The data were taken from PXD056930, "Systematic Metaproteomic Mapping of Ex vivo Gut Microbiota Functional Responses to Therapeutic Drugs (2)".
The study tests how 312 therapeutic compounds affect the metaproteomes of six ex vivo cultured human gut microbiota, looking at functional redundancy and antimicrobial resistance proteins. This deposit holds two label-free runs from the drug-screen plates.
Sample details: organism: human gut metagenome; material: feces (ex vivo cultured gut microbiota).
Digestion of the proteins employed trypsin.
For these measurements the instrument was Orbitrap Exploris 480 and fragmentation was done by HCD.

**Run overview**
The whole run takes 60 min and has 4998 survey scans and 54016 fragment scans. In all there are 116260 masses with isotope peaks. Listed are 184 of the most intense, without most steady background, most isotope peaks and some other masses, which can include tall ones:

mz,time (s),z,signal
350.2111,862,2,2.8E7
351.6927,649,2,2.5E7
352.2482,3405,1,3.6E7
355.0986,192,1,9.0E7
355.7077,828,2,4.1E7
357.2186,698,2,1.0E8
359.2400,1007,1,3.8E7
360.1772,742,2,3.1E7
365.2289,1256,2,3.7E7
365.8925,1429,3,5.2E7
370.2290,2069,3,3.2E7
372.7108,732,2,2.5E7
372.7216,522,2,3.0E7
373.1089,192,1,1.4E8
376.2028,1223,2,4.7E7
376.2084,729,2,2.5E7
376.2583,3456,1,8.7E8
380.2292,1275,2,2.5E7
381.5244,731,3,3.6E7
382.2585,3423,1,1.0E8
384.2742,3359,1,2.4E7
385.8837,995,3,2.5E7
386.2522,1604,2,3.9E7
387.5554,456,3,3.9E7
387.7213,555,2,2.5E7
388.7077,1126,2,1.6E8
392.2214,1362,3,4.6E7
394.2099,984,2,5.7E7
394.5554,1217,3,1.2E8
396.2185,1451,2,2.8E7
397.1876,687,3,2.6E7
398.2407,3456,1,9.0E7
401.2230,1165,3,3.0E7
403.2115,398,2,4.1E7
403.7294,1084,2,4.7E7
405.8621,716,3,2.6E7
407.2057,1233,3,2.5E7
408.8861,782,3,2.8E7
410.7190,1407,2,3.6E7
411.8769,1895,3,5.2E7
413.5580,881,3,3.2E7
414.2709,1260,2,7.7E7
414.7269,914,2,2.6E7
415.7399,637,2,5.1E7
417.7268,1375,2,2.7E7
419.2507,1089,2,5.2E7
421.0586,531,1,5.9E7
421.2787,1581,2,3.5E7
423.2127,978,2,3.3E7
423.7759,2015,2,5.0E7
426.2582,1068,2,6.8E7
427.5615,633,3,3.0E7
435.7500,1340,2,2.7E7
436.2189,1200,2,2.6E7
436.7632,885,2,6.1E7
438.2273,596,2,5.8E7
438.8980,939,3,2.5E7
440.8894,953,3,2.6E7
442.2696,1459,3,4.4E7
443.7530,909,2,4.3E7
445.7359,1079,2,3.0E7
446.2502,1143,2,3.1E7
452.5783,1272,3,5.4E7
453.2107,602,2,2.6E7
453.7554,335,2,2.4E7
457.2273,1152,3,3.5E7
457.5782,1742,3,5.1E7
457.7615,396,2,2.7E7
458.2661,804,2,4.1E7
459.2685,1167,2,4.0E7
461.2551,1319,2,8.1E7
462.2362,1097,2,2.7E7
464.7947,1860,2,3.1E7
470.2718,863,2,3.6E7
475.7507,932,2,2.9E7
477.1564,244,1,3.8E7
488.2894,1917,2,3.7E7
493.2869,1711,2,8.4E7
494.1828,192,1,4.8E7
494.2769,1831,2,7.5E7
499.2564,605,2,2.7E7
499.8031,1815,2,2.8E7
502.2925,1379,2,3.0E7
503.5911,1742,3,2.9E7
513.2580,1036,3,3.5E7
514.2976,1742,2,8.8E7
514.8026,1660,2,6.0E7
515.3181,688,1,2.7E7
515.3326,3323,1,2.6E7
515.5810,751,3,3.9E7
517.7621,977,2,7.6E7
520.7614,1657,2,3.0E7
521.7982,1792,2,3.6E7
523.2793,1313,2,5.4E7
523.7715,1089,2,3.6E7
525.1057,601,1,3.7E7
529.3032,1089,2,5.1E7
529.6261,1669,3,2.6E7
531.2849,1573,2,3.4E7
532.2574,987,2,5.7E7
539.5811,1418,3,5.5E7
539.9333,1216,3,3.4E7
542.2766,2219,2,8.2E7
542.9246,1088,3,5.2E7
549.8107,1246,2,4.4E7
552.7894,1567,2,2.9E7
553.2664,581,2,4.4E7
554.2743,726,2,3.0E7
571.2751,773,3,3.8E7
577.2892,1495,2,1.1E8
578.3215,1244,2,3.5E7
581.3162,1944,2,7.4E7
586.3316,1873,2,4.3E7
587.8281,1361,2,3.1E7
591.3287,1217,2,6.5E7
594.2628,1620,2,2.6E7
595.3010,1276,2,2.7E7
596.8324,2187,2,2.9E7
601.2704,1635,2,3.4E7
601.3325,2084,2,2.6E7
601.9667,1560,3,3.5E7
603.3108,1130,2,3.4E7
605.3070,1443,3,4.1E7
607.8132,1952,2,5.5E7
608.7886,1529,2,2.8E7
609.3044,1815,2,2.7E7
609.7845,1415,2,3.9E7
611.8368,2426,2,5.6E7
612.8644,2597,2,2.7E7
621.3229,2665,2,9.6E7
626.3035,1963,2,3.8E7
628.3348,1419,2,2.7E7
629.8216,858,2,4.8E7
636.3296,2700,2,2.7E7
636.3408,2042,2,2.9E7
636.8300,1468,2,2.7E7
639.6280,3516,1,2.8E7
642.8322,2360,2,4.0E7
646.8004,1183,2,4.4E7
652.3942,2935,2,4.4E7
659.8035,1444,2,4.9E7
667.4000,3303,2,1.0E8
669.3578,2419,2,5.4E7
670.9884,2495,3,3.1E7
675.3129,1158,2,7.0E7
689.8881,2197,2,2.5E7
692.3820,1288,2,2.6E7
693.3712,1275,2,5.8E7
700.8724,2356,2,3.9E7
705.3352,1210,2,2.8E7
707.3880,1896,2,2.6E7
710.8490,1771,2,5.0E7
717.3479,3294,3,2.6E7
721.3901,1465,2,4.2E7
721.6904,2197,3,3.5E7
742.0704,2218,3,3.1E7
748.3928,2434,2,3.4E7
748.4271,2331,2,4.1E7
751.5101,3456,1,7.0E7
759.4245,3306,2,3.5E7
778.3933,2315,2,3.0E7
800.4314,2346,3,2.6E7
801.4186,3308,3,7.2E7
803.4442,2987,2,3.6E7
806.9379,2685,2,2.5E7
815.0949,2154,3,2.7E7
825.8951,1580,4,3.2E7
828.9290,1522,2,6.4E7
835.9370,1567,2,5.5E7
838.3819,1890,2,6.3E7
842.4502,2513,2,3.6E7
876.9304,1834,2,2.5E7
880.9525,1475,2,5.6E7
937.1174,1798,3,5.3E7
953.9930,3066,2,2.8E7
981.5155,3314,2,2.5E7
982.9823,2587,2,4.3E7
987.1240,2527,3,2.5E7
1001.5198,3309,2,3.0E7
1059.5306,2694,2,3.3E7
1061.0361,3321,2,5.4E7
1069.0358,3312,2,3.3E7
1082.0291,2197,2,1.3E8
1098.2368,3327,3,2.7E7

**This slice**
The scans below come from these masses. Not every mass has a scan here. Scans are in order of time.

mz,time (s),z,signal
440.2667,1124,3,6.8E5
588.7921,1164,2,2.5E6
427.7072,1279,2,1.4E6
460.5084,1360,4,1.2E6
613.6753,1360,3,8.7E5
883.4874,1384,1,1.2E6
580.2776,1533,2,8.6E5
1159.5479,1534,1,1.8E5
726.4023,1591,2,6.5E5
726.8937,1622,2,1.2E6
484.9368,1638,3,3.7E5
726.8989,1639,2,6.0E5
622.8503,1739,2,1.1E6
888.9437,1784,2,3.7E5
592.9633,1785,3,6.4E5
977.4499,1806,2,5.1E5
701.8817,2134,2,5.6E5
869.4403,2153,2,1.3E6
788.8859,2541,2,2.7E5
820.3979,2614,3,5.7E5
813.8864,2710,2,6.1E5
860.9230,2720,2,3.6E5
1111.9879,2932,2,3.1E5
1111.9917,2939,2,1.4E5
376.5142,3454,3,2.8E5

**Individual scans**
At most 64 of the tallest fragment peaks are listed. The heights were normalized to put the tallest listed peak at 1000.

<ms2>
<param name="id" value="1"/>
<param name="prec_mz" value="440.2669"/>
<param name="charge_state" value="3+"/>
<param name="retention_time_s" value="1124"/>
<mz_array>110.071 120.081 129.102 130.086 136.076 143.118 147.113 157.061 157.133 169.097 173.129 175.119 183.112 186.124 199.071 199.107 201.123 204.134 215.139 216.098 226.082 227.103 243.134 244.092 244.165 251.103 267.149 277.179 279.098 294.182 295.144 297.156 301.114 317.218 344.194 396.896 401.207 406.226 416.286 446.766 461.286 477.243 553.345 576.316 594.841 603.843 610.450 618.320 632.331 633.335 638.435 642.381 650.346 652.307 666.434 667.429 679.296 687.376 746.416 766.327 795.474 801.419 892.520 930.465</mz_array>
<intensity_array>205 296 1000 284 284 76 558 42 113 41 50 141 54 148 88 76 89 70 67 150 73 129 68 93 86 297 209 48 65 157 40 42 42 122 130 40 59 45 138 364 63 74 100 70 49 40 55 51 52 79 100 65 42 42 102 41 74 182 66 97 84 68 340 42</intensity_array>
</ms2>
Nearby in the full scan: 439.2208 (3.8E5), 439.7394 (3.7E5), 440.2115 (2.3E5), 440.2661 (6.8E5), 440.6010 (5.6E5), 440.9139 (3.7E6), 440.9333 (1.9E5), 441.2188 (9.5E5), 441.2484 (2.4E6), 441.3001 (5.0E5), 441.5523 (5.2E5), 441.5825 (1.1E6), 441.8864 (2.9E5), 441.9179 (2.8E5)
Explained peaks:
147.113 → y(1) +K
204.134 → y(2) +G
317.218 → y(3) +L
416.286 → y(4) +V
642.381 → y(6) +PE
892.520 → y(8) +LH
446.766 → y(8)++
129.102 → y(1)-H2O
130.086 → y(1)-NH3
186.124 → y(2)-H2O
594.841 → y(11)-NH3++
157.133 → a(2)
477.243 → LHPE internal
110.071 → H immonium
Peptide candidates: {"LANKLHPEVLGK": "confident"}

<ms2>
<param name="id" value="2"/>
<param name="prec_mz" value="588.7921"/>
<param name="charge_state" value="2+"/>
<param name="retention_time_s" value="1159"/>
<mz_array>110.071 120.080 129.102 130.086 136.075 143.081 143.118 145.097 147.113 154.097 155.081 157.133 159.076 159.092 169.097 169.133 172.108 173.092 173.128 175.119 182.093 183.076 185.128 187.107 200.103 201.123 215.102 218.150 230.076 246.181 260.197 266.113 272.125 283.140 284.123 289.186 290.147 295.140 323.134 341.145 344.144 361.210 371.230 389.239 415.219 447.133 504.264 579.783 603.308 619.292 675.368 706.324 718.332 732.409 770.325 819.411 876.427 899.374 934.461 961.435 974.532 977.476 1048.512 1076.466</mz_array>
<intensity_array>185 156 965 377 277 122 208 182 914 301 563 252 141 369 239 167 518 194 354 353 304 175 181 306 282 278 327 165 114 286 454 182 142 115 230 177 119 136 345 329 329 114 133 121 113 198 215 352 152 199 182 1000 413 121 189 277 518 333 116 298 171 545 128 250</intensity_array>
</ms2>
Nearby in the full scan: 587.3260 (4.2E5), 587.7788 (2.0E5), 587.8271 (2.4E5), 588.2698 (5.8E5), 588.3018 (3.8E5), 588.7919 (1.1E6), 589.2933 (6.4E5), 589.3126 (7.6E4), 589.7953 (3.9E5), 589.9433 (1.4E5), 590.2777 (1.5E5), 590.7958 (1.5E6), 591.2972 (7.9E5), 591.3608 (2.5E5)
Explained peaks:
147.113 → y(1) +K
260.197 → y(2) +L
389.239 → y(3) +E
504.264 → y(4) +D
619.292 → y(5) +D
706.324 → y(6) +S
819.411 → y(7) +L
876.427 → y(8) +G
977.476 → y(9) +T
1048.512 → y(10) +A
200.103 → b(2) +QA
129.102 → y(1)-H2O
130.086 → y(1)-NH3
371.230 → y(3)-H2O
182.093 → b(2)-H2O
183.076 → b(2)-NH3
283.140 → b(3)-H2O
284.123 → b(3)-NH3
341.145 → b(4)-NH3
770.325 → b(8)-H2O
899.374 → b(9)-H2O
172.108 → a(2)
579.783 → parent-H2O++
145.097 → AT-CO internal
155.081 → AT-H2O internal
159.076 → TG internal
173.092 → AT internal
173.128 → LS-CO internal
201.123 → LS internal
447.133 → SDDE internal
Peptide candidates: {"QATGLSDDELK": "confident"}

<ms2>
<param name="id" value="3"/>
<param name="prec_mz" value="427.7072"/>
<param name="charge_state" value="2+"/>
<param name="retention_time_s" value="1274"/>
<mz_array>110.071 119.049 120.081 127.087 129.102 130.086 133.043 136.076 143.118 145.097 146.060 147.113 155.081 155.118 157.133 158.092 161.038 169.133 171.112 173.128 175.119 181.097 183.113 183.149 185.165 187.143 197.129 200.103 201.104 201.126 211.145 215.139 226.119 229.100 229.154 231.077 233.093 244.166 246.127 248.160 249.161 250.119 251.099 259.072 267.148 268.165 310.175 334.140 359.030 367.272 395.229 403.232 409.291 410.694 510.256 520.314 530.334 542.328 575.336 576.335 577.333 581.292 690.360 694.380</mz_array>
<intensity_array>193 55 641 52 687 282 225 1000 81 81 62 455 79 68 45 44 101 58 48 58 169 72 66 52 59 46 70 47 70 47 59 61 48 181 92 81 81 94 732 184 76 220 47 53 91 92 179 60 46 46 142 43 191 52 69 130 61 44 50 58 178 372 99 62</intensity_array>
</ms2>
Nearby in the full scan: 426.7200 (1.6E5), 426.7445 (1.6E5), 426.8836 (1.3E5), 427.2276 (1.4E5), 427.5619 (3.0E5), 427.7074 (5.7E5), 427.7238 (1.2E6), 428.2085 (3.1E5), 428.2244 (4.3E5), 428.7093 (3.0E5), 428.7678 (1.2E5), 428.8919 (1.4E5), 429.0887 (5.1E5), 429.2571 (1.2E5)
Explained peaks:
147.113 → y(1) +K
248.160 → y(2) +T
395.229 → y(3) +F
510.256 → y(4) +D
581.292 → y(5) +A
694.380 → y(6) +I
129.102 → y(1)-H2O
130.086 → y(1)-NH3
133.043 → a(1)
246.127 → a(2)
334.140 → ADF internal
120.081 → F immonium
Peptide candidates: {"C[Carbamidomethyl]IADFTK": "confident"}

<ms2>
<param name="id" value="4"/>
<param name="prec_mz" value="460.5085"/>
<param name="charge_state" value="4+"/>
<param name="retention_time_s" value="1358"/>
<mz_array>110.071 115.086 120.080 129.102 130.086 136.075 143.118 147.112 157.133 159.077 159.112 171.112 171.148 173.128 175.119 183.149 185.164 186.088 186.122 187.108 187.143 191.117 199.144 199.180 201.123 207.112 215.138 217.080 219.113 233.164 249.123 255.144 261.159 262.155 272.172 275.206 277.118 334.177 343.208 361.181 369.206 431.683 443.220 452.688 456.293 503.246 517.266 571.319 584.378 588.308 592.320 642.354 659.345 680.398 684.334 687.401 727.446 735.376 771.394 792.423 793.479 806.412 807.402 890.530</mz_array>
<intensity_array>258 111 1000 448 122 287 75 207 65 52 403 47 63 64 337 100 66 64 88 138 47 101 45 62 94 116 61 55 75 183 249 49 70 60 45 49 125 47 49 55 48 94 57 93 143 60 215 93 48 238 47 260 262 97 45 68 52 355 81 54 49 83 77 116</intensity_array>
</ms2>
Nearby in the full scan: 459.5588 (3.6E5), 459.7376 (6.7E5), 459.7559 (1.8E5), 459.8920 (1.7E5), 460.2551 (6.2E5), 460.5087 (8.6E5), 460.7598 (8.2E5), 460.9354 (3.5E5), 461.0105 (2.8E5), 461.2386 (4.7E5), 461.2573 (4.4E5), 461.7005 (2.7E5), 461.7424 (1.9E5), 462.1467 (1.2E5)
Explained peaks:
147.112 → y(1) +K
275.206 → y(2) +K
680.398 → y(5) +YEI
793.479 → y(6) +L
890.530 → y(7) +P
592.320 → b(6)
129.102 → y(1)-H2O
130.086 → y(1)-NH3
110.071 → H immonium
136.075 → Y immonium
Peptide candidates: {"AQGHVVAGQTPLYEIKK": "fairly confident"}
Likely interfering peptide: FEADLAPR/2 at m/z 459.74, with y(1) 175.119, y(2) 272.172, b(2) 277.118, y(3) 343.208, y(4) 456.293, y(5) 571.319, y(6) 642.354, y(7) 771.394

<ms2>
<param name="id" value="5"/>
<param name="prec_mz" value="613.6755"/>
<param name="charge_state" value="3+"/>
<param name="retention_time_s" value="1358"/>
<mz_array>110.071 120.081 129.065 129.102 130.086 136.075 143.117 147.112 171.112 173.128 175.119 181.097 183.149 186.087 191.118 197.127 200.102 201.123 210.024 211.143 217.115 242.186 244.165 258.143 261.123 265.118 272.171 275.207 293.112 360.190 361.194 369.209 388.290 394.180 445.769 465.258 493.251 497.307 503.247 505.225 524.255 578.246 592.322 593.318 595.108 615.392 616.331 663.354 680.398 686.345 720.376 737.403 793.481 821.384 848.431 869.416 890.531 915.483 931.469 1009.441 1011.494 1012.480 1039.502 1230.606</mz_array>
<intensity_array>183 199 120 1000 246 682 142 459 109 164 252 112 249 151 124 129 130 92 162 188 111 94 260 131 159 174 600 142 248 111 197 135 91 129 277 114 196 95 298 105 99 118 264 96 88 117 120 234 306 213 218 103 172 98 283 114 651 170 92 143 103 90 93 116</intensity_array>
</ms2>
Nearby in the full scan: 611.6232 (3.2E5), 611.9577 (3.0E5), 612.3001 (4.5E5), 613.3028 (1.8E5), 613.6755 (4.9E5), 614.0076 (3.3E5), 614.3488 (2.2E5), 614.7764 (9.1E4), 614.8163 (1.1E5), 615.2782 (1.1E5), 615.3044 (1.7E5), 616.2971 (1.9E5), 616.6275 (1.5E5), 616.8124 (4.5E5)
Same neutral mass as scan 4, in a different charge state and at about the same time. Shared peaks include scan 4's b(6), y(1), y(2), y(5), y(6) and y(7).
Explained peaks:
147.112 → y(1) +K
275.207 → y(2) +K
388.290 → y(3) +I
680.398 → y(5) +YE
793.481 → y(6) +L
890.531 → y(7) +P
445.769 → y(7)++
200.102 → b(2) +AQ
394.180 → b(4) +GH
493.251 → b(5) +V
592.322 → b(6) +V
663.354 → b(7) +A
720.376 → b(8) +G
848.431 → b(9) +Q
129.102 → y(1)-H2O
130.086 → y(1)-NH3
931.469 → b(10)-H2O
465.258 → a(5)
503.247 → PLYE internal
616.331 → PLYEI internal
110.071 → H immonium
136.075 → Y immonium
Peptide candidates: {"AQGHVVAGQTPLYEIKK": "confident"}

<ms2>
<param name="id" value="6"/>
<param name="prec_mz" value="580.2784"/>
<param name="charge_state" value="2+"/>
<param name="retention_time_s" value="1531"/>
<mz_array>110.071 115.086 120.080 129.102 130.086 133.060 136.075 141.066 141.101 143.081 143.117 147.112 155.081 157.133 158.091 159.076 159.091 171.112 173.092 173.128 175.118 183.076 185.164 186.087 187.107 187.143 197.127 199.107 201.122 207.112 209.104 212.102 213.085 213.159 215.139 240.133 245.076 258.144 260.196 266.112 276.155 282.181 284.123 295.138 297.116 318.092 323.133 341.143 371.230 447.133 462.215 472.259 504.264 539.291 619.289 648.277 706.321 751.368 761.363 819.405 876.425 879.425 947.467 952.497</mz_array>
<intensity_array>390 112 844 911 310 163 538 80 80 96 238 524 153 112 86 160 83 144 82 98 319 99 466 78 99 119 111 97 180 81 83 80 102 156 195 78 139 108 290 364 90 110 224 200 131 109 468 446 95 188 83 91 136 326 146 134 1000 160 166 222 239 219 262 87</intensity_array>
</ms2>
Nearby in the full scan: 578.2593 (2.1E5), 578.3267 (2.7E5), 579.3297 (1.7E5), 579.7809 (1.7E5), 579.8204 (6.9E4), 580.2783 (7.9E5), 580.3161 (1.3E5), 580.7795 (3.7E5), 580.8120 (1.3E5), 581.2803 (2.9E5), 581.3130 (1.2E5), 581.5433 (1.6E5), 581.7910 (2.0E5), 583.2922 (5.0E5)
Relative to scan 2, the neutral mass is about 17.03 Da lighter. The peaks in common include that scan's y(1), y(2), y(4), y(5), y(6), y(7) and y(8). Shifted by that mass: scan 2's b(2) to 183.076.
Explained peaks:
147.112 → y(1) +K
260.196 → y(2) +L
504.264 → y(4) +DE
619.289 → y(5) +D
706.321 → y(6) +S
819.405 → y(7) +L
876.425 → y(8) +G
183.076 → b(2) +[Gln->pyro-Glu]-QA
284.123 → b(3) +T
341.143 → b(4) +G
129.102 → y(1)-H2O
130.086 → y(1)-NH3
371.230 → y(3)-H2O
266.112 → b(3)-H2O
323.133 → b(4)-H2O
155.081 → a(2)
240.133 → GLS-H2O internal
258.144 → GLS internal
318.092 → SDD internal
447.133 → SDDE internal
Peptide candidates: {"[Gln->pyro-Glu]-QATGLSDDELK": "confident"}

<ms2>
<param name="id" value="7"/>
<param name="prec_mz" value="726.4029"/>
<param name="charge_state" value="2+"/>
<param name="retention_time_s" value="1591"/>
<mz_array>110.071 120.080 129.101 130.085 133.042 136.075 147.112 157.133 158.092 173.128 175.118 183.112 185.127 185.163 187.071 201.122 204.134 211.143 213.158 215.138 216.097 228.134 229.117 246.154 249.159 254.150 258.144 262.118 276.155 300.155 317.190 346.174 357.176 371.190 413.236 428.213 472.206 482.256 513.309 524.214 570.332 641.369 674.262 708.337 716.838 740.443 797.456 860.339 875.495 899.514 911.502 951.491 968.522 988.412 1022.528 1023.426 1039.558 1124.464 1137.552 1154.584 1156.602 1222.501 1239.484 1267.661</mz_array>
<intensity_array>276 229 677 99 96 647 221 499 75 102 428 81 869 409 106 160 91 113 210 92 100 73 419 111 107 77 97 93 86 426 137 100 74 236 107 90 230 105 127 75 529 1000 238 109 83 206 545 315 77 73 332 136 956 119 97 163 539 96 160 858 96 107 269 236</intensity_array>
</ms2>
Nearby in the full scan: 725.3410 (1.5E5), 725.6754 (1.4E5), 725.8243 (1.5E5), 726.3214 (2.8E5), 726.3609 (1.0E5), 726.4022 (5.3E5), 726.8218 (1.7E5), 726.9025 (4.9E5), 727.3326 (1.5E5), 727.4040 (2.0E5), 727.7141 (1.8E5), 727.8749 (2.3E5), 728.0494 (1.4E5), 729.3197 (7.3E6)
Explained peaks:
175.118 → y(1) +R
246.154 → y(2) +A
317.190 → y(3) +A
513.309 → y(5) +PV
570.332 → y(6) +G
641.369 → y(7) +A
740.443 → y(8) +V
797.456 → y(9) +G
911.502 → y(10) +N
968.522 → y(11) +G
1039.558 → y(12) +A
1154.584 → y(13) +D
1267.661 → y(14) +I
185.127 → b(2) +IA
413.236 → b(4) +ID
158.092 → y(1)-NH3
951.491 → y(11)-NH3
1022.528 → y(12)-NH3
1137.552 → y(13)-NH3
157.133 → a(2)
187.071 → DA internal
201.122 → ID-CO internal
228.134 → GVA internal
229.117 → ID internal
254.150 → GPV internal
300.155 → AID internal
357.176 → IDAG internal
371.190 → AIDA internal
Peptide candidates: {"IAIDAGNGVAGPVAAR": "confident"}

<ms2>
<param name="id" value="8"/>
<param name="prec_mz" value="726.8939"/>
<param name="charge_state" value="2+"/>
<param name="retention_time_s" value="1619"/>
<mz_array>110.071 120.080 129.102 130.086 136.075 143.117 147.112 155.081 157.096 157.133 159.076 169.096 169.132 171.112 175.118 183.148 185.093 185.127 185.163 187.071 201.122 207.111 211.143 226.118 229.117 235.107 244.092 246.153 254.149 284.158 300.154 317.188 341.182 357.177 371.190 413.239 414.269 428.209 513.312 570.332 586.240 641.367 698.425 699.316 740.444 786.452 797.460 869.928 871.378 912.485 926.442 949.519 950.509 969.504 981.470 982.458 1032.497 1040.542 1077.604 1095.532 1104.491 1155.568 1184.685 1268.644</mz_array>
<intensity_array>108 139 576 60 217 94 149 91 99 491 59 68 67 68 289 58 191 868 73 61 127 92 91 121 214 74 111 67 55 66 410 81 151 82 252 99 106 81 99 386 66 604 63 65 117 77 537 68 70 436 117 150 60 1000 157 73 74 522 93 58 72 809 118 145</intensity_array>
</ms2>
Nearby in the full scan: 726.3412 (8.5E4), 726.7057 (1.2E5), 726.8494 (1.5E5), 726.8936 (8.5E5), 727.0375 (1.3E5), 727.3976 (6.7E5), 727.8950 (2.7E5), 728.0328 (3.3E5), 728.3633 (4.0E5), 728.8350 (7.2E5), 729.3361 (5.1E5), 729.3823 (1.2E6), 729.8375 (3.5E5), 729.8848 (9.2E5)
Against scan 7, this peptide measures about 0.98 Da heavier. Shared peaks include that scan's y(1), y(2), y(3), y(5), y(6), y(7), y(8) and y(9). Moved by the same mass: that scan's y(10) to 912.485, y(11) to 969.504, y(12) to 1040.542, y(13) to 1155.568, y(14) to 1268.644.
Explained peaks:
175.118 → y(1) +R
246.153 → y(2) +A
317.188 → y(3) +A
513.312 → y(5) +PV
570.332 → y(6) +G
641.367 → y(7) +A
740.444 → y(8) +V
797.460 → y(9) +G
912.485 → y(10) +N[Deamidated]
969.504 → y(11) +G
1040.542 → y(12) +A
1155.568 → y(13) +D
1268.644 → y(14) +I
185.127 → b(2) +IA
413.239 → b(4) +ID
157.133 → a(2)
129.102 → GV-CO internal
143.117 → VA-CO internal
155.081 → GP internal
157.096 → GV internal
159.076 → DA-CO internal
171.112 → VA internal
187.071 → DA internal
201.122 → ID-CO internal
226.118 → AGP internal
229.117 → ID internal
244.092 → DAG internal
254.149 → GPV internal
300.154 → AID internal
357.177 → IDAG internal
371.190 → AIDA internal
Peptide candidates: {"IAIDAGN[Deamidated]GVAGPVAAR": "confident"}

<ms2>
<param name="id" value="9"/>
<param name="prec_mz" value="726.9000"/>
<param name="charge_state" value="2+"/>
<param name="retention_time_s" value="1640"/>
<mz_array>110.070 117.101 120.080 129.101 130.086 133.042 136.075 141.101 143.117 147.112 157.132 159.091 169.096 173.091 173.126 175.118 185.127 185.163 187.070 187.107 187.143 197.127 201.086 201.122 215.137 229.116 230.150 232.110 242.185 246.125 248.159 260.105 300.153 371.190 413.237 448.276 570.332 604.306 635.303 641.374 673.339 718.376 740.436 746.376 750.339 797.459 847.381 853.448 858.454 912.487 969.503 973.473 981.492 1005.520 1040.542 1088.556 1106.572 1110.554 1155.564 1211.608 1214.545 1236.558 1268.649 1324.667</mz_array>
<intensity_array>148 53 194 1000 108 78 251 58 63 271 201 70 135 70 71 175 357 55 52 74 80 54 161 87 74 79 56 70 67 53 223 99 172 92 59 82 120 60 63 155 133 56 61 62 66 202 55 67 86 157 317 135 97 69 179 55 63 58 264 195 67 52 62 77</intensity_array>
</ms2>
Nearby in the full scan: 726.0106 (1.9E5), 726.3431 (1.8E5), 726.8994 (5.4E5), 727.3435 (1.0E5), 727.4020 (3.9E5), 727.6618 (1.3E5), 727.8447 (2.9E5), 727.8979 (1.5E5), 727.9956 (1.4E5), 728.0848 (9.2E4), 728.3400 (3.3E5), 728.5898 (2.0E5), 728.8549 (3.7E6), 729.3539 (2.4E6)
The same precursor as scan 8 and at about the same time. The peaks in common include that scan's y(7), y(8), y(9), y(10), y(11), y(12), y(13) and y(14).
Explained peaks:
175.118 → y(1) +R
570.332 → y(6)
641.374 → y(7) +A
740.436 → y(8) +V
797.459 → y(9) +G
912.487 → y(10) +N[Deamidated]
969.503 → y(11) +G
1040.542 → y(12) +A
1155.564 → y(13) +D
1268.649 → y(14) +I
185.127 → b(2) +IA
413.237 → b(4) +ID
157.132 → a(2)
718.376 → parent-NH3++
300.153 → AID internal
371.190 → AIDA internal
Peptide candidates: {"IAIDAGN[Deamidated]GVAGPVAAR": "fairly confident"}

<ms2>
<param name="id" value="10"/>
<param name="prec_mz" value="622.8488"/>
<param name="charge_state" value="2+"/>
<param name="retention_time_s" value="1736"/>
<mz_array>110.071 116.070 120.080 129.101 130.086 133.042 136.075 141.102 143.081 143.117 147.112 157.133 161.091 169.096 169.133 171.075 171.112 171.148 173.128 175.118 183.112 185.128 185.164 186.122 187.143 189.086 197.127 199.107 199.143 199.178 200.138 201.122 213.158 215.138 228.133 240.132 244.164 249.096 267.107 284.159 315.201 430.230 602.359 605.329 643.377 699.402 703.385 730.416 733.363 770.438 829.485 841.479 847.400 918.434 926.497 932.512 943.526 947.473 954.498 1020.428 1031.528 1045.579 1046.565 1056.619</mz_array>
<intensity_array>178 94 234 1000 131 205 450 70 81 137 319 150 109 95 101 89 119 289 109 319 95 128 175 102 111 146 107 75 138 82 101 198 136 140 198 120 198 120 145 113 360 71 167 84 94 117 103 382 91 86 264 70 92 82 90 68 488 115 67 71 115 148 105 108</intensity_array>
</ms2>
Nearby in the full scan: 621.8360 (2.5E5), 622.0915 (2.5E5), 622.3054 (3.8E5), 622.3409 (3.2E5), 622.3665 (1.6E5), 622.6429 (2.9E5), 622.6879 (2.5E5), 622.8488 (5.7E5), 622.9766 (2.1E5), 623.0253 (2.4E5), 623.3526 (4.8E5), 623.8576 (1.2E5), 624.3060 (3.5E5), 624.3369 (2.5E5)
Explained peaks:
175.118 → y(1) +R
602.359 → y(5)
730.416 → y(6) +Q
829.485 → y(7) +V
943.526 → y(8) +N
1056.619 → y(9) +I
189.086 → b(2) +ST
926.497 → y(8)-NH3
171.075 → b(2)-H2O
284.159 → b(3)-H2O
161.091 → a(2)
Peptide candidates: {"STINVQNSLIR": "fairly confident"}
Likely interfering peptide: TDKYENLC[Carbamidomethyl]AAGVIDPAK/3 at m/z 622.31, with y(1) 147.112, y(3) 315.201, y(4) 430.230, y(7) 699.402, y(8) 770.438

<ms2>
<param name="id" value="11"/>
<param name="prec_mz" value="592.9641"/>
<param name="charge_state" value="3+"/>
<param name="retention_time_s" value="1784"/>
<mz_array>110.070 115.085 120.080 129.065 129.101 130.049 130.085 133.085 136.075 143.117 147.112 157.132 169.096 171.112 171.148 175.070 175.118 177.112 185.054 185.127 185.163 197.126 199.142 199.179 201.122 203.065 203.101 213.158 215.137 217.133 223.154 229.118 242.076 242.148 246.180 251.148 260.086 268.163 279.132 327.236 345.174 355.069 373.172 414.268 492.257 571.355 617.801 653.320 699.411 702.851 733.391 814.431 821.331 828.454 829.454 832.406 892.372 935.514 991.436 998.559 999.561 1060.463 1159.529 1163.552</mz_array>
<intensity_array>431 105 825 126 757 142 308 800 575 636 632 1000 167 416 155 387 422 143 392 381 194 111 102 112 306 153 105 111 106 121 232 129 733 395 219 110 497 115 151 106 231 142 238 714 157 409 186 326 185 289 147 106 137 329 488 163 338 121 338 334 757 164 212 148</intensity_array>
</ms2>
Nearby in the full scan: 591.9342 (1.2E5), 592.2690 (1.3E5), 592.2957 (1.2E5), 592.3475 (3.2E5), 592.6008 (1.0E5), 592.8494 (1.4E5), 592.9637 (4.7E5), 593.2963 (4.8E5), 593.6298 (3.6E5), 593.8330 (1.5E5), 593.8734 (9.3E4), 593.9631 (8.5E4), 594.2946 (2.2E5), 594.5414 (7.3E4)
Explained peaks:
147.112 → y(1) +K
246.180 → y(2) +V
414.268 → y(4) +PA
814.431 → y(7) +ERD
1163.552 → y(10) +SFD
617.801 → y(11)++ +A
653.320 → y(12)++ +A
702.851 → y(13)++ +V
203.065 → b(2) +DS
260.086 → b(3) +G
373.172 → b(4) +L
129.101 → y(1)-H2O
130.085 → y(1)-NH3
185.054 → b(2)-H2O
242.076 → b(3)-H2O
175.070 → a(2)
345.174 → a(4)
268.163 → PAV internal
120.080 → F immonium
Peptide candidates: {"DSGLVAASFDERDPAVK": "confident"}
Likely interfering peptide: AIGIEQPSLVR/2 at m/z 591.85, with y(1) 175.118, b(2) 185.127, b(3) 242.148, y(5) 571.355, y(6) 699.411, y(7) 828.454, y(9) 998.559

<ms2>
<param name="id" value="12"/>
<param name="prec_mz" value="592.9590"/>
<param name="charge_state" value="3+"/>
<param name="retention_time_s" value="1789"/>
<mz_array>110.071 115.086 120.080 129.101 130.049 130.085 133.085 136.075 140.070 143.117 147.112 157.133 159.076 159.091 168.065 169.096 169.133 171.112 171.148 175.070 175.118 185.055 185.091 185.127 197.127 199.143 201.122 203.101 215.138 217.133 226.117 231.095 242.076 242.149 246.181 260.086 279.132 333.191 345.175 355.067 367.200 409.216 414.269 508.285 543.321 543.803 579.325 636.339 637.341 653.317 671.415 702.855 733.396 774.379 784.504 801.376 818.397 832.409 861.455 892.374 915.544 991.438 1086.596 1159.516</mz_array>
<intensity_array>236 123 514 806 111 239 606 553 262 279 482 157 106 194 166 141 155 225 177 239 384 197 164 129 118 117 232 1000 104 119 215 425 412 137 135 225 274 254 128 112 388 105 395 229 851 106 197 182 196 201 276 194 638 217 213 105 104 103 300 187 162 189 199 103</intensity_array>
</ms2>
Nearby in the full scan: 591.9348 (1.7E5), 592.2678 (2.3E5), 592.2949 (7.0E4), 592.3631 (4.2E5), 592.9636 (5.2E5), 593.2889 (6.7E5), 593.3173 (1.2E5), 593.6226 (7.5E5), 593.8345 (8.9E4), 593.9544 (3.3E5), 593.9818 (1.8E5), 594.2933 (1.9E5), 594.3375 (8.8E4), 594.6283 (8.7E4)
The same precursor as scan 11 and at about the same time. Recurring here: that scan's b(3), y(1), y(2), y(4), y(12)++ and y(13)++.
Explained peaks:
147.112 → y(1) +K
246.181 → y(2) +V
414.269 → y(4) +PA
653.317 → y(12)++
702.855 → y(13)++ +V
260.086 → b(3) +DSG
129.101 → y(1)-H2O
130.085 → y(1)-NH3
185.055 → b(2)-H2O
242.076 → b(3)-H2O
175.070 → a(2)
120.080 → F immonium
Peptide candidates: {"DSGLVAASFDERDPAVK": "fairly confident"}

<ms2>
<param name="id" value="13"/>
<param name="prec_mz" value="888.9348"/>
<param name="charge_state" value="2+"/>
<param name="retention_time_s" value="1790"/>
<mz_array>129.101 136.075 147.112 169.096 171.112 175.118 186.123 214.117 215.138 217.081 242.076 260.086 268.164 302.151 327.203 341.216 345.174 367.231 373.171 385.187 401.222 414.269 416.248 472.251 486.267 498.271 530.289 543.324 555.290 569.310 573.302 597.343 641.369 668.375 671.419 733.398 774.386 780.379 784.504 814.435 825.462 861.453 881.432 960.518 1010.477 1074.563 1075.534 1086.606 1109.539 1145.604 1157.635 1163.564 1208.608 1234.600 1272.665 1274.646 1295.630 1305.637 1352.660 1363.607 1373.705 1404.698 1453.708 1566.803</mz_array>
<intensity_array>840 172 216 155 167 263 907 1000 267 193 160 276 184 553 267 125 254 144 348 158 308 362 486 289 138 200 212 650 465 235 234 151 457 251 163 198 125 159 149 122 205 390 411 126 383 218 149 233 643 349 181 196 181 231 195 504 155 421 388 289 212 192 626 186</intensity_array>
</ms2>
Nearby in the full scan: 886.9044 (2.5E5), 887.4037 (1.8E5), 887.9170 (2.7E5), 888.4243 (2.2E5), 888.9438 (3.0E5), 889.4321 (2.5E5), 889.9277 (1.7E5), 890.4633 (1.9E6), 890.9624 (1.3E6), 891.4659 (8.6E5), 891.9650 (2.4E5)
Same neutral mass as scan 12, in a different charge state and at about the same time. Recurring here: that scan's b(3), y(1) and y(4).
Explained peaks:
147.112 → y(1) +K
414.269 → y(4) +PAV
814.435 → y(7) +ERD
1163.564 → y(10) +SFD
1234.600 → y(11) +A
1305.637 → y(12) +A
1404.698 → y(13) +V
260.086 → b(3) +DSG
373.171 → b(4) +L
1363.607 → b(13)
129.101 → y(1)-H2O
668.375 → y(6)-NH3
242.076 → b(3)-H2O
345.174 → a(4)
Peptide candidates: {"DSGLVAASFDERDPAVK": "fairly confident"}

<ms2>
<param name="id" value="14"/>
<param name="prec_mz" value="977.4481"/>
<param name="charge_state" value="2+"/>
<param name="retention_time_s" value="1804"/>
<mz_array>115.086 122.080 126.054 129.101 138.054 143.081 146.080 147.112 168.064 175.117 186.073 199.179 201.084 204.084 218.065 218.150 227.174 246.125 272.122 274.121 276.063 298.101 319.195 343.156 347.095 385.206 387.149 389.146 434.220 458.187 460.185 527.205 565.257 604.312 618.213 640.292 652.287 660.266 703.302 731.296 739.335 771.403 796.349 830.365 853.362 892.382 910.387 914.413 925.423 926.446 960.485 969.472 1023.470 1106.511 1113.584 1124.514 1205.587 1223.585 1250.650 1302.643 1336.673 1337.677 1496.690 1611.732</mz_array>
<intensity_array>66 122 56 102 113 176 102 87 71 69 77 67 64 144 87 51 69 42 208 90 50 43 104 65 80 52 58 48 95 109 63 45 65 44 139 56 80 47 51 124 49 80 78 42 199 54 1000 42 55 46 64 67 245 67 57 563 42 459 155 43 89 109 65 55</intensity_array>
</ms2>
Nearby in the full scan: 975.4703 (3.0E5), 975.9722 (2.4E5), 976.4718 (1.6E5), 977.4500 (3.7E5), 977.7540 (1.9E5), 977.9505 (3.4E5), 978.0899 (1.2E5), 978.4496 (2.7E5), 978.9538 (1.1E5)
Explained peaks:
147.112 → y(1) +K
218.150 → y(2) +A
319.195 → y(3) +T
434.220 → y(4) +D
565.257 → y(5) +M
652.287 → y(6) +S
739.335 → y(7) +S
796.349 → y(8) +G
853.362 → y(9) +G
910.387 → y(10) +G
1023.470 → y(11) +I
1124.514 → y(12) +T
1223.585 → y(13) +V
1336.673 → y(14) +I
1496.690 → y(15) +C[Carbamidomethyl]
1611.732 → y(16) +D
143.081 → b(2) +AA
272.122 → b(3) +E
343.156 → b(4) +A
458.187 → b(5) +D
618.213 → b(6) +C[Carbamidomethyl]
731.296 → b(7) +I
830.365 → b(8) +V
129.101 → y(1)-H2O
892.382 → y(10)-H2O
1106.511 → y(12)-H2O
1205.587 → y(13)-H2O
115.086 → a(2)
703.302 → a(7)
201.084 → AE internal
246.125 → C[Carbamidomethyl]I-CO internal
274.121 → C[Carbamidomethyl]I internal
276.063 → DC[Carbamidomethyl] internal
387.149 → AEAD internal
389.146 → DC[Carbamidomethyl]I internal
460.185 → ADC[Carbamidomethyl]I internal
1337.677 → y(14) 13C
Peptide candidates: {"AAEADC[Carbamidomethyl]IVTIGGGSSMDTAK": "confident"}

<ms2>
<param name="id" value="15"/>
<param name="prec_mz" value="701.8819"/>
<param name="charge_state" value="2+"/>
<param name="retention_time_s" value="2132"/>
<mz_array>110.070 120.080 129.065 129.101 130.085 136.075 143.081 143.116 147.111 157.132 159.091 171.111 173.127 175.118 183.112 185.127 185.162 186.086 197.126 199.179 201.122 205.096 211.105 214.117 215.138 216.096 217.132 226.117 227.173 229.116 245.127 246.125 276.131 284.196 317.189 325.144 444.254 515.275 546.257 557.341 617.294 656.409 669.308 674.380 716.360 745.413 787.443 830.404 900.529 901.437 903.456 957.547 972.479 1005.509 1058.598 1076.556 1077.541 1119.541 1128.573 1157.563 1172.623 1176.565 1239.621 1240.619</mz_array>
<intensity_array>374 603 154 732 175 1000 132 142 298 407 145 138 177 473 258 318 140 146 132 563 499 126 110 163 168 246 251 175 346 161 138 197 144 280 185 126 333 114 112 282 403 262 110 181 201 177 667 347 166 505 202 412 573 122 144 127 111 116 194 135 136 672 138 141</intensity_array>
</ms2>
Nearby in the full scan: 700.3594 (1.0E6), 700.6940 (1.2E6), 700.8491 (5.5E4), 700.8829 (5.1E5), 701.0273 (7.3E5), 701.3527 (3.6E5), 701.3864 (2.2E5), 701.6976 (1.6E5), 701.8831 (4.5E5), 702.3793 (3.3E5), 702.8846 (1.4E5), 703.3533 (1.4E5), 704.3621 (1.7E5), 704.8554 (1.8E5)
Explained peaks:
175.118 → y(1) +R
317.189 → y(3) +AA
546.257 → y(5) +ND
617.294 → y(6) +A
716.360 → y(7) +V
830.404 → y(8) +N
901.437 → y(9) +A
972.479 → y(10) +A
1119.541 → y(11) +F
1176.565 → y(12) +G
227.173 → b(2) +IL
284.196 → b(3) +G
199.179 → a(2)
276.131 → GFA internal
120.080 → F immonium
Peptide candidates: {"ILGFAANVANDAAR": "fairly confident"}
Likely interfering peptide: EVNTGIMVLPTAR/2 at m/z 700.89, with b(2) 229.116, y(4) 444.254, y(7) 787.443, y(8) 900.529, y(9) 957.547, y(10) 1058.598

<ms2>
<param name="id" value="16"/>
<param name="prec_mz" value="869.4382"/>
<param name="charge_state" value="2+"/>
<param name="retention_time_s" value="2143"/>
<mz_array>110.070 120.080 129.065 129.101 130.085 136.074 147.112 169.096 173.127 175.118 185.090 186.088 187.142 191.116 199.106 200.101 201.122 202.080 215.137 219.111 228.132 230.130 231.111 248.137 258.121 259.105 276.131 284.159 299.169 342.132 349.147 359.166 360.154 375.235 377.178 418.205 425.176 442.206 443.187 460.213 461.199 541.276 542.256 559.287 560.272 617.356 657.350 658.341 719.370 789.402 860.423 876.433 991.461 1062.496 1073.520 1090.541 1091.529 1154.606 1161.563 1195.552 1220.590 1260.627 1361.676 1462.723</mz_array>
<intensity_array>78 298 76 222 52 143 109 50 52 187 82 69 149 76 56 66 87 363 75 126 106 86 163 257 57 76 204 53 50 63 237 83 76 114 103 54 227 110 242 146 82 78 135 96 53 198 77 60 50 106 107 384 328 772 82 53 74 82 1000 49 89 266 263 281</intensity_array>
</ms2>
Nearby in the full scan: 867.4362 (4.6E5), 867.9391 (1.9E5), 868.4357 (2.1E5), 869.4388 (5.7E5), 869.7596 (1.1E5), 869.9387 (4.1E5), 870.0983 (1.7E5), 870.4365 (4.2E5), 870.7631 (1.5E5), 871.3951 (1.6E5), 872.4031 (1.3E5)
Explained peaks:
175.118 → y(1) +R
375.235 → y(3) +SI
617.356 → y(5) +IE
789.402 → y(7) +GD
876.433 → y(8) +S
991.461 → y(9) +D
1062.496 → y(10) +A
1161.563 → y(11) +V
1260.627 → y(12) +V
1361.676 → y(13) +T
1462.723 → y(14) +T
276.131 → b(2) +QF
377.178 → b(3) +T
258.121 → b(2)-H2O
259.105 → b(2)-NH3
359.166 → b(3)-H2O
360.154 → b(3)-NH3
460.213 → b(4)-H2O
461.199 → b(4)-NH3
559.287 → b(5)-H2O
560.272 → b(5)-NH3
248.137 → a(2)
860.423 → parent-H2O++
173.127 → TV-CO internal
201.122 → TV internal
120.080 → F immonium
Peptide candidates: {"QFTTVVADSGDIESIR": "confident"}

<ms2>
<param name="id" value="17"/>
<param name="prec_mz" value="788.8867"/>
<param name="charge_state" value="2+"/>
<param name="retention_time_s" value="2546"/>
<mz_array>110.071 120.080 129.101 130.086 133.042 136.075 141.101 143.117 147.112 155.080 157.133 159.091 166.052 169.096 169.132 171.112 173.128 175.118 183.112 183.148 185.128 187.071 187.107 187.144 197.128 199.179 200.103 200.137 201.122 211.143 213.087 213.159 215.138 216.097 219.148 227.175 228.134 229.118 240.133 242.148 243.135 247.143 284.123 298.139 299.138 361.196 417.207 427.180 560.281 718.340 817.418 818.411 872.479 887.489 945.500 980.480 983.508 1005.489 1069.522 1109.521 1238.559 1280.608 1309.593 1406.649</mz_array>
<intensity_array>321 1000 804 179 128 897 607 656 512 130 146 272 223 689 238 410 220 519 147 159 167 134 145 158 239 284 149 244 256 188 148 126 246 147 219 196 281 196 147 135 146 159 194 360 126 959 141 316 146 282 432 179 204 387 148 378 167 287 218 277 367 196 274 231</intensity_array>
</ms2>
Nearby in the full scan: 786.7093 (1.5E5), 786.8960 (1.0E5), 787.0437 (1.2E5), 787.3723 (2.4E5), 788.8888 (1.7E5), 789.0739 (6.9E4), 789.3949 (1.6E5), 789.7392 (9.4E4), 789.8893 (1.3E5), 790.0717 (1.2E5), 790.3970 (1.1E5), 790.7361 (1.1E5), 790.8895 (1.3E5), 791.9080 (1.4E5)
Explained peaks:
175.118 → y(1) +R
361.196 → y(2) +W
718.340 → y(5) +EID
817.418 → y(6) +V
980.480 → y(7) +Y
1109.521 → y(8) +E
1238.559 → y(9) +E
1309.593 → y(10) +A
1406.649 → y(11) +P
171.112 → b(2) +AV
143.117 → a(2)
298.139 → PAE internal
427.180 → PAEE internal
136.075 → Y immonium
159.091 → W immonium
Peptide candidates: {"AVPAEEYVEIDWR": "confident"}

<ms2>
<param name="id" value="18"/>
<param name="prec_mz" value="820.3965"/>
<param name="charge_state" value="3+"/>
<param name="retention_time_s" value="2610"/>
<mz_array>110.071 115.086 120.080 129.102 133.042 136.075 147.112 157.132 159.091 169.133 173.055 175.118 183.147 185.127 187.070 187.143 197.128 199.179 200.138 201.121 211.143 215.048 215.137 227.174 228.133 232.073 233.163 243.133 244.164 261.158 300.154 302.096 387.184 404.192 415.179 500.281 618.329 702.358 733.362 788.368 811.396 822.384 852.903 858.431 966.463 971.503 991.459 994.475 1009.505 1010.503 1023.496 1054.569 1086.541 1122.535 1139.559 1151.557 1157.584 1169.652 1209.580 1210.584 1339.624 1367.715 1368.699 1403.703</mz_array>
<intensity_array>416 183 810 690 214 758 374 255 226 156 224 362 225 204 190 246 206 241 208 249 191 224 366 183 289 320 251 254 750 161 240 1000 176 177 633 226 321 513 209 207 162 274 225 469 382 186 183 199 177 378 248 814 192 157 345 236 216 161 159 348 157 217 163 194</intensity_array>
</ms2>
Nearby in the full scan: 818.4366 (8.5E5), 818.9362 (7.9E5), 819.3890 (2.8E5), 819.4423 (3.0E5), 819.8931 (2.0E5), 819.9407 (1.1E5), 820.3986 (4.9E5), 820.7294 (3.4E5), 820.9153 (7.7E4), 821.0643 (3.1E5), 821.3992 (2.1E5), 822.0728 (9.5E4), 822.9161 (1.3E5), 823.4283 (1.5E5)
Explained peaks:
147.112 → y(1) +K
244.164 → y(2) +P
404.192 → y(3) +C[Carbamidomethyl]
1054.569 → y(10)
1403.703 → y(13) +PDH
702.358 → y(13)++
788.368 → y(15)++ +GD
852.903 → y(16)++ +E
966.463 → y(18)++ +NL
173.055 → b(2) +N[Deamidated]G
302.096 → b(3) +E
415.179 → b(4) +L
129.102 → y(1)-H2O
387.184 → a(4)
228.133 → LGG internal
300.154 → GEL internal
110.071 → H immonium
133.042 → C(cam) immonium
Peptide candidates: {"N[Deamidated]GELINLEGDPDHPVNLGGLC[Carbamidomethyl]PK": "confident"}

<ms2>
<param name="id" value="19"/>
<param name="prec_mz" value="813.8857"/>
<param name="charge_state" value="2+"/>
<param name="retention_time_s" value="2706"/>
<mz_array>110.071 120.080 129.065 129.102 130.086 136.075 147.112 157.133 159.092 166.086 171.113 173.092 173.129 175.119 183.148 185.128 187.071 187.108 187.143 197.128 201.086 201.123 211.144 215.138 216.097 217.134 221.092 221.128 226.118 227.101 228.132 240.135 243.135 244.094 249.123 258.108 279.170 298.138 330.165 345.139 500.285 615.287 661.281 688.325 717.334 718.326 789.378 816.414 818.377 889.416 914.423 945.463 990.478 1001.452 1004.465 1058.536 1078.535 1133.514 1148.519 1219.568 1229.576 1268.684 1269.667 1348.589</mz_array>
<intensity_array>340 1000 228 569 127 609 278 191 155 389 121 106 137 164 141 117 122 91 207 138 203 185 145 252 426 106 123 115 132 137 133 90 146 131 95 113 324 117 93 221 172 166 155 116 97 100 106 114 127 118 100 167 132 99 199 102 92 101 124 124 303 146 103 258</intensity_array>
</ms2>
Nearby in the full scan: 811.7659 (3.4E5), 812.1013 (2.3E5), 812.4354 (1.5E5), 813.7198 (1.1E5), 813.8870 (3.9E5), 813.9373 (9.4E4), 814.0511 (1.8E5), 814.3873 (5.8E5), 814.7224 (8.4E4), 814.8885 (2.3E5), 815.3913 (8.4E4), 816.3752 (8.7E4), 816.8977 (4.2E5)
Explained peaks:
166.086 → y(1) +F
279.170 → y(2) +L
216.097 → b(2) +TN
345.139 → b(3) +E
688.325 → b(6) +TNK
914.423 → b(8) +PE
1001.452 → b(9) +S
1148.519 → b(10) +F
1219.568 → b(11) +A
1348.589 → b(12) +E
661.281 → PESFAE internal
120.080 → F immonium
Peptide candidates: {"TNETNKPESFAELF": "confident"}

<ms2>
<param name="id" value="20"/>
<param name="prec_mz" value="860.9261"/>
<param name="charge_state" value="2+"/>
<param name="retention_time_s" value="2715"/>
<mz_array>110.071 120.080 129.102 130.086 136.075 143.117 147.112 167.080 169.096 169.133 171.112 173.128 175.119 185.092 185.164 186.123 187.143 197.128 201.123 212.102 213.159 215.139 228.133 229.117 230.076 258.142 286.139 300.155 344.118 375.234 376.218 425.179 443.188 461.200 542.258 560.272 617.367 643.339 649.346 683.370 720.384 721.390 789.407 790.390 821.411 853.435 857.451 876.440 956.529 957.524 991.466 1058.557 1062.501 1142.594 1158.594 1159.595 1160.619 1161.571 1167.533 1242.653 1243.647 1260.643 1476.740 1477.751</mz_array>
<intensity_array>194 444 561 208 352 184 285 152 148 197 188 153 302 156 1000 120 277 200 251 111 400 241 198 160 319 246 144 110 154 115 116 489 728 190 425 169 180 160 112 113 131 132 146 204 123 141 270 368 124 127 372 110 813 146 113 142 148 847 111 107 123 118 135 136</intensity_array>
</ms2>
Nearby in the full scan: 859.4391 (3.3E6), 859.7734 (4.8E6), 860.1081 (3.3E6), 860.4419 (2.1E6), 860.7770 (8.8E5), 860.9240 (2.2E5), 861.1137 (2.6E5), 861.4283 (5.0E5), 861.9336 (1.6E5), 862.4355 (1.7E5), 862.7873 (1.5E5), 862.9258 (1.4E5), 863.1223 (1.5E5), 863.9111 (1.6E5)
Relative to scan 16, the neutral mass is about 17.02 Da lighter. Shared peaks include scan 16's y(3), y(5), y(7), y(8), y(9), y(10), y(11) and y(12).
Explained peaks:
175.119 → y(1) +R
375.234 → y(3) +SI
617.367 → y(5) +IE
789.407 → y(7) +GD
876.440 → y(8) +S
991.466 → y(9) +D
1062.501 → y(10) +A
1161.571 → y(11) +V
1260.643 → y(12) +V
461.200 → b(4)
560.272 → b(5) +V
443.188 → b(4)-H2O
542.258 → b(5)-H2O
286.139 → VAD internal
120.080 → F immonium
Peptide candidates: {"[Gln->pyro-Glu]-QFTTVVADSGDIESIR": "confident"}
Likely interfering peptide: VINDNFGIVEGLM[Oxidation]TTVHATTATQK/3 at m/z 859.44, with y(1) 147.112, b(2) 213.159, y(3) 376.218, y(6) 649.346, y(7) 720.384, y(8) 857.451

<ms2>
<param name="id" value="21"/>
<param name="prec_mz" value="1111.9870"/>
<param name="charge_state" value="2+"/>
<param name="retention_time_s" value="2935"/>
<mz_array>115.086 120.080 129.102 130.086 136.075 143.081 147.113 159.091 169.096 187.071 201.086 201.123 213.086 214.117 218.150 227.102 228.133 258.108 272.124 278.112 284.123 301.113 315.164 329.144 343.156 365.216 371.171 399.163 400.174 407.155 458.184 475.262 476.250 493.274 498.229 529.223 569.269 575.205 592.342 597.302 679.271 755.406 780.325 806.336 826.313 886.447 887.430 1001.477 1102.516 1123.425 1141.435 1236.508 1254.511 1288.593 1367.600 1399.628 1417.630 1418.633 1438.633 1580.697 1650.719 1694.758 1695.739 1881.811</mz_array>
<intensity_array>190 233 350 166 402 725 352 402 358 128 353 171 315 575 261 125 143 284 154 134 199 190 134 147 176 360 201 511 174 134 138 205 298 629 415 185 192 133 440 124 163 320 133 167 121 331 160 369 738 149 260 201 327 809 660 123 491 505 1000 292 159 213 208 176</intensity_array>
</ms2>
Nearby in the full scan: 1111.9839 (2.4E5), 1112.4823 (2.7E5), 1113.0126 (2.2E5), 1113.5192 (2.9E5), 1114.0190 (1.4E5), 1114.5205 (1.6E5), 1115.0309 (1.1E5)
Explained peaks:
147.113 → y(1) +K
218.150 → y(2) +A
365.216 → y(3) +F
493.274 → y(4) +Q
592.342 → y(5) +V
755.406 → y(6) +Y
886.447 → y(7) +M
1001.477 → y(8) +D
1102.516 → y(9) +T
1288.593 → y(10) +W
1417.630 → y(11) +E
1580.697 → y(12) +Y
1694.758 → y(13) +N
143.081 → b(2) +AA
214.117 → b(3) +A
343.156 → b(4) +E
400.174 → b(5) +G
529.223 → b(6) +E
806.336 → b(8) +NY
129.102 → y(1)-H2O
130.086 → y(1)-NH3
201.123 → y(2)-NH3
475.262 → y(4)-H2O
476.250 → y(4)-NH3
1399.628 → y(11)-H2O
115.086 → a(2)
315.164 → a(4)
187.071 → EG internal
201.086 → AE internal
228.133 → VQ internal
258.108 → AEG internal
272.124 → AAE internal
278.112 → NY internal
301.113 → GEN internal
329.144 → AAEG internal
407.155 → ENY internal
120.080 → F immonium
136.075 → Y immonium
159.091 → W immonium
1418.633 → y(11) 13C
Peptide candidates: {"AAAEGENYEWTDMYVQFAK": "confident"}

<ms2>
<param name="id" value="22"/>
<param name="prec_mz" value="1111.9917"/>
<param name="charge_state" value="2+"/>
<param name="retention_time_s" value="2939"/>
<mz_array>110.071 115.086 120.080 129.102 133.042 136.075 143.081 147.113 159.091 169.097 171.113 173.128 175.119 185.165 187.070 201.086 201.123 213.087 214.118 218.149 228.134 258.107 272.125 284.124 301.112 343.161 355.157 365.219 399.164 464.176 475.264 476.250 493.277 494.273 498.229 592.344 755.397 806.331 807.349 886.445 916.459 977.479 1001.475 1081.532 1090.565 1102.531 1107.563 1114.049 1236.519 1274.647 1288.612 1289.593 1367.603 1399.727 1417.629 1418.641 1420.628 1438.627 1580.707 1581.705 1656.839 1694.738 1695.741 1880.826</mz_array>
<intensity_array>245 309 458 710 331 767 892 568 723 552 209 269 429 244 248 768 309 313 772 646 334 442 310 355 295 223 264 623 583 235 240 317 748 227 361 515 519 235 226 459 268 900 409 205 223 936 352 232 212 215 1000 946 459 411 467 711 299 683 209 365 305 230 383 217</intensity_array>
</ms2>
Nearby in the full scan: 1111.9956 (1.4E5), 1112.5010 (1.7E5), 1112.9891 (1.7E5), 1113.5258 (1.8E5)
Same precursor as scan 21 and at about the same time. The peaks in common include that scan's y(6), y(7), y(8), y(9), y(10), y(11), y(12) and y(13).
Explained peaks:
147.113 → y(1) +K
218.149 → y(2) +A
365.219 → y(3) +F
493.277 → y(4) +Q
592.344 → y(5) +V
755.397 → y(6) +Y
886.445 → y(7) +M
1001.475 → y(8) +D
1102.531 → y(9) +T
1288.612 → y(10) +W
1417.629 → y(11) +E
1580.707 → y(12) +Y
1694.738 → y(13) +N
1880.826 → y(15) +GE
143.081 → b(2) +AA
214.118 → b(3) +A
343.161 → b(4) +E
806.331 → b(8)
129.102 → y(1)-H2O
201.123 → y(2)-NH3
475.264 → y(4)-H2O
476.250 → y(4)-NH3
115.086 → a(2)
187.070 → EG internal
201.086 → AE internal
228.134 → VQ internal
258.107 → AEG internal
272.125 → AAE internal
301.112 → GEN internal
464.176 → GENY internal
120.080 → F immonium
136.075 → Y immonium
159.091 → W immonium
1418.641 → y(11) 13C
1581.705 → y(12) 13C
1695.741 → y(13) 13C
Peptide candidates: {"AAAEGENYEWTDMYVQFAK": "confident"}

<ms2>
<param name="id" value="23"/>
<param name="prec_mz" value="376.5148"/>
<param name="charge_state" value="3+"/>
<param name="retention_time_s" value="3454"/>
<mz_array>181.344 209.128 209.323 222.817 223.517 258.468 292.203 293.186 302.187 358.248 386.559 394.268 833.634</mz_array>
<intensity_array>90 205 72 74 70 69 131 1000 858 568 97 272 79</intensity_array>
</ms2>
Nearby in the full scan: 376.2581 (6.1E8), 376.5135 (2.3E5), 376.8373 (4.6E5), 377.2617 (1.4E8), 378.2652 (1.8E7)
Explained peaks: no ion series assigned
Peptide candidates: no reliable match

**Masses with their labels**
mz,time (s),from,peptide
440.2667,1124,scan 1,LANKLHPEVLGK
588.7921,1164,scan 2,QATGLSDDELK
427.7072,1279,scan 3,C[Carbamidomethyl]IADFTK
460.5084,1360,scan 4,AQGHVVAGQTPLYEIKK
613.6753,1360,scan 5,AQGHVVAGQTPLYEIKK
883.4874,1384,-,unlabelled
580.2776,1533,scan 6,[Gln->pyro-Glu]-QATGLSDDELK
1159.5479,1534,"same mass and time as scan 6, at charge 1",[Gln->pyro-Glu]-QATGLSDDELK
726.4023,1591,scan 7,IAIDAGNGVAGPVAAR
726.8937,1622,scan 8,IAIDAGN[Deamidated]GVAGPVAAR
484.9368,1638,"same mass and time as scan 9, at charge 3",IAIDAGN[Deamidated]GVAGPVAAR
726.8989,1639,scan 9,IAIDAGN[Deamidated]GVAGPVAAR
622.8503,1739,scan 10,STINVQNSLIR
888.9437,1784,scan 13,DSGLVAASFDERDPAVK
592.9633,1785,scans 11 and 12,DSGLVAASFDERDPAVK
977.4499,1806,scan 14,AAEADC[Carbamidomethyl]IVTIGGGSSMDTAK
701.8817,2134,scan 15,ILGFAANVANDAAR
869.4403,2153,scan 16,QFTTVVADSGDIESIR
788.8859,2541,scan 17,AVPAEEYVEIDWR
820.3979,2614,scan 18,N[Deamidated]GELINLEGDPDHPVNLGGLC[Carbamidomethyl]PK
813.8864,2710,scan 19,TNETNKPESFAELF
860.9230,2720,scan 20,[Gln->pyro-Glu]-QFTTVVADSGDIESIR
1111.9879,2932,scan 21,AAAEGENYEWTDMYVQFAK
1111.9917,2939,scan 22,AAAEGENYEWTDMYVQFAK
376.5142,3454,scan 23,unlabelled